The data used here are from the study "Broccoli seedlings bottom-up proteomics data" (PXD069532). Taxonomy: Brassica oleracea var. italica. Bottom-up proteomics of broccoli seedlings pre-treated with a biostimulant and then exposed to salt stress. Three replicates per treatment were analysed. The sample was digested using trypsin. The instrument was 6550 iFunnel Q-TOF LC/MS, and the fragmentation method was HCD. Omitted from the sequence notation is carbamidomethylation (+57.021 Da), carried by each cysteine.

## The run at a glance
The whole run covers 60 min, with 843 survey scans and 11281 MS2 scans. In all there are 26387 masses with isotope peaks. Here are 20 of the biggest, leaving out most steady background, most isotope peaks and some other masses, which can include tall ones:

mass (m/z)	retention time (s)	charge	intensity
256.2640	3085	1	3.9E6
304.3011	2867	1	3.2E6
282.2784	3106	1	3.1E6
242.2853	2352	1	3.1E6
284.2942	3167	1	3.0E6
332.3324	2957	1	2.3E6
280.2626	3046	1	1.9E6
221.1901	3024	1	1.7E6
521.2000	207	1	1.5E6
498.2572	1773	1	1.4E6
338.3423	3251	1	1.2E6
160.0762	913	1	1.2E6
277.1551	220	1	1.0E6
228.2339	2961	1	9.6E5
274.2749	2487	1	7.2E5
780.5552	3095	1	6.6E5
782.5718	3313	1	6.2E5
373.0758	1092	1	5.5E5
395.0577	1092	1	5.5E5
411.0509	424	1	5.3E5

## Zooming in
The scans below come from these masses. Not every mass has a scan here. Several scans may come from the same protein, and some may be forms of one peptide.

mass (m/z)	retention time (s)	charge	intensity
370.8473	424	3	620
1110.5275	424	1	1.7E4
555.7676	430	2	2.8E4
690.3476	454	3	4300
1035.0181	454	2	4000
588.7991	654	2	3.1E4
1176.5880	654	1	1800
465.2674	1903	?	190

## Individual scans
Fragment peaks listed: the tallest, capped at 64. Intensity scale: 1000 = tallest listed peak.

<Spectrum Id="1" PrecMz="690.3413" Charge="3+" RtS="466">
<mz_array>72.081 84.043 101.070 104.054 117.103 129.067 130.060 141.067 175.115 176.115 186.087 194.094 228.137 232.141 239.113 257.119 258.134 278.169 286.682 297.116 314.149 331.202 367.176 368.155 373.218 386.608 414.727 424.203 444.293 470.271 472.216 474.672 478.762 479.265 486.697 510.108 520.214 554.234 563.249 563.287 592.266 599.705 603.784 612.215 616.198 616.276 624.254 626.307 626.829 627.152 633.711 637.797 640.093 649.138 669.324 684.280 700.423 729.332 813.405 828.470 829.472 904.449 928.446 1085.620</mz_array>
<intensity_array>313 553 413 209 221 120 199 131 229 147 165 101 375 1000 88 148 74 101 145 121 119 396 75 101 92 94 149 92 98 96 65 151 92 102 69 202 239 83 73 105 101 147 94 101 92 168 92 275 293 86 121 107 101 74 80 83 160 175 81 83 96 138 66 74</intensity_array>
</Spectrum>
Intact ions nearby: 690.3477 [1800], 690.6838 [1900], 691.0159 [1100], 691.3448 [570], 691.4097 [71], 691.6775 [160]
Ion assignments: y2 +GR (232.14) | y4 +IV (444.29) | y5^2 +Q (286.68) | y6 +Q (700.42) | y7 +Q (828.47) | y8^2 +Q (478.76) | b2 +VQ (228.14) | b6 (669.32) | b8 +MQ (928.45) | y5-NH3^2 (278.17) | y11-NH3^2 (626.83) | internal-QQG (314.15) | imm. V (72.08) | imm. Q-NH3 (84.04) | imm. Q (101.07) | imm. M (104.05) | y8^2 13C (479.27)
First choice: VQQQGQMQGQQQQQIVGR
Probability: 99%
Source protein: Bifunctional inhibitor/plant lipid transfer protein/seed storage helical domain-containing protein (BOLC1T02262H, A0A3P6EWZ9)

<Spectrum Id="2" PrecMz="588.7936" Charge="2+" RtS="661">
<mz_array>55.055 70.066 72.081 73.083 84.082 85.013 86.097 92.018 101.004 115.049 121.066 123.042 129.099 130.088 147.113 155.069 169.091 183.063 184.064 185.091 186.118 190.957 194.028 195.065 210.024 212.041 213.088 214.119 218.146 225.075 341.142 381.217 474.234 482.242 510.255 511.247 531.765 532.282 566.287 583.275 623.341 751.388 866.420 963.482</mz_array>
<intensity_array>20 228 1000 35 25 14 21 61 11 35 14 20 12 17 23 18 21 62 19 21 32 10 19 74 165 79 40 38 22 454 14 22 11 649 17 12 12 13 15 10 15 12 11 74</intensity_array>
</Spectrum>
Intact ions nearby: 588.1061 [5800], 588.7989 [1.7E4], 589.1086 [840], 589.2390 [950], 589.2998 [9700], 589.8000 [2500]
Ion assignments: y1 +K (147.11) | y3 +YA (381.22) | y4 +E (510.26) | y5 +L (623.34) | y6 +Q (751.39) | y7 +D (866.42) | y8 +P (963.48) | y8^2 (482.24) | b2 +GG (115.05) | b3 +V (214.12) | y1-NH3 (130.09) | internal-PD-CO (185.09) | internal-PD (213.09) | internal-PDQLE (583.28) | imm. P (70.07) | imm. V (72.08) | imm. K-NH3 (84.08) | imm. L/I (86.10)
First choice: GGVPDQLEYAK
Probability: 99%
Source protein: Oleosin (BOLC4T26321H, A0A3P6C0K5)

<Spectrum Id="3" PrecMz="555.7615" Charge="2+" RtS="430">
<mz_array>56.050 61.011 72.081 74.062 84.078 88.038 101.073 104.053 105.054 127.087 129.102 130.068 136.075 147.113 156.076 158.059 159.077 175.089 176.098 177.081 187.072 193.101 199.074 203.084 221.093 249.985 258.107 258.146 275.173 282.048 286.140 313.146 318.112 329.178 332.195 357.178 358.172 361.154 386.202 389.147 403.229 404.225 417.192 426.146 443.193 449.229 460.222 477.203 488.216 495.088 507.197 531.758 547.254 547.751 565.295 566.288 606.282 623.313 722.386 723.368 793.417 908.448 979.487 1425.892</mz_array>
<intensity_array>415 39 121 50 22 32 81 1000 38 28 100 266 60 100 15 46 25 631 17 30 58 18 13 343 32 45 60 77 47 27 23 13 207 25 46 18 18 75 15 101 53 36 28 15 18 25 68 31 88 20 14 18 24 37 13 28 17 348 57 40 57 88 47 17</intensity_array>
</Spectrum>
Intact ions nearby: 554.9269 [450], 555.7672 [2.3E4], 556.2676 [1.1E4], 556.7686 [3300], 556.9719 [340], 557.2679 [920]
Ion assignments: y1 +K (147.11) | y2 +Q (275.17) | y3 +G (332.20) | y4 +A (403.23) | y5 +Y (566.29) | y6 +G (623.31) | y7 +V (722.39) | y8 +A (793.42) | y9 +D (908.45) | y10 +A (979.49) | b2 +MA (203.08) | b3 +D (318.11) | b4 +A (389.15) | b5 +V (488.22) | y1-H2O (129.10) | y2-NH3 (258.15) | y4-NH3 (386.20) | y6-NH3 (606.28) | a2 (175.09) | a4 (361.15) | a5 (460.22) | parent-NH3^2 (547.25) | internal-AD-CO (159.08) | internal-AD (187.07) | internal-GY (221.09) | internal-ADA (258.11) | internal-DAV (286.14) | internal-ADAV (357.18) | imm. V (72.08) | imm. D (88.04) | imm. M (104.05) | imm. Y (136.08)
First choice: MADAVGYAGQK
Probability: 99%
Source protein: Oleosin (BOLC4T26321H, A0A3P6C0K5)

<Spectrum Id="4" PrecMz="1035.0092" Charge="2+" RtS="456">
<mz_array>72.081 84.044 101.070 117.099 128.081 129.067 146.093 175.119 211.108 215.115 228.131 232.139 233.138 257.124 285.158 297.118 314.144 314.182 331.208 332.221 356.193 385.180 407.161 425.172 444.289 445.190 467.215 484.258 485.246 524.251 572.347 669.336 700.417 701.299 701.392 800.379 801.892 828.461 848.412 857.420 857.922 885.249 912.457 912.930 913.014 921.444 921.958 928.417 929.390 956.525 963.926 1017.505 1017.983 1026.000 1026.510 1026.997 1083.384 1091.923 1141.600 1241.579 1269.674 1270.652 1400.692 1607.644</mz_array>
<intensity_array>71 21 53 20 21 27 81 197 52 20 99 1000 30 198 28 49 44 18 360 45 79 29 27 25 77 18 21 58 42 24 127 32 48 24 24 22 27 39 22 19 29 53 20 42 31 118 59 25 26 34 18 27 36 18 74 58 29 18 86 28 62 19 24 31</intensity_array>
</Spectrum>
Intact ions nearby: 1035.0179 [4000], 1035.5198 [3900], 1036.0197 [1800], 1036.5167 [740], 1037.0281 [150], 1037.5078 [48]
The same neutral mass as scan 1, at another charge and at about the same time. Recurring here: that scan's b2, b6, y2, y4, y6 and y7.
Ion assignments: y1 +R (175.12) | y2 +G (232.14) | y3 +V (331.21) | y4 +I (444.29) | y5 +Q (572.35) | y6 +Q (700.42) | y7 +Q (828.46) | y8 +Q (956.53) | y10 +GQ (1141.60) | y11 +Q (1269.67) | y12 +M (1400.69) | y15^2 +QGQ (857.42) | y16^2 +Q (921.44) | b2 +VQ (228.13) | b3 +Q (356.19) | b4 +Q (484.26) | b6 +GQ (669.34) | b7 +M (800.38) | b8 +Q (928.42) | b11 +GQQ (1241.58) | y2-NH3 (215.12) | y3-NH3 (314.18) | y16-NH3^2 (912.93) | b2-NH3 (211.11) | b5-NH3 (524.25) | parent-H2O^2 (1026.00) | parent-NH3^2 (1026.51) | internal-QQ (257.12) | internal-QQG (314.14) | internal-QQQ (385.18) | imm. V (72.08) | imm. Q-NH3 (84.04) | imm. Q (101.07) | y15^2 13C (857.92)
First choice: VQQQGQMQGQQQQQIVGR
Probability: 99%
Source protein: Bifunctional inhibitor/plant lipid transfer protein/seed storage helical domain-containing protein (BOLC1T02262H, A0A3P6EWZ9)

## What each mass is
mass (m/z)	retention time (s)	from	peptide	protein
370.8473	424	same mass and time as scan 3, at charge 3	MADAVGYAGQK	Oleosin (A0A3P6C0K5)
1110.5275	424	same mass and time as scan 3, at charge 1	MADAVGYAGQK	Oleosin (A0A3P6C0K5)
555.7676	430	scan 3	MADAVGYAGQK	Oleosin (A0A3P6C0K5)
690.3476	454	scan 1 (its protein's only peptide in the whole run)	VQQQGQMQGQQQQQIVGR	Bifunctional inhibitor/plant lipid transfer protein/seed storage helical domain-containing protein (A0A3P6EWZ9) (rests on one peptide)
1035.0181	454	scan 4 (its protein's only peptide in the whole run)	VQQQGQMQGQQQQQIVGR	Bifunctional inhibitor/plant lipid transfer protein/seed storage helical domain-containing protein (A0A3P6EWZ9) (rests on one peptide)
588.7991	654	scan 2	GGVPDQLEYAK	Oleosin (A0A3P6C0K5)
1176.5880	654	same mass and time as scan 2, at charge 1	GGVPDQLEYAK	Oleosin (A0A3P6C0K5)
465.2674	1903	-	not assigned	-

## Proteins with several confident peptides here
- Scans 2 and 3: 2 peptides of Oleosin (BOLC4T26321H, A0A3P6C0K5). These scans cover residues 153-163 and 166-176 of its 220 residues.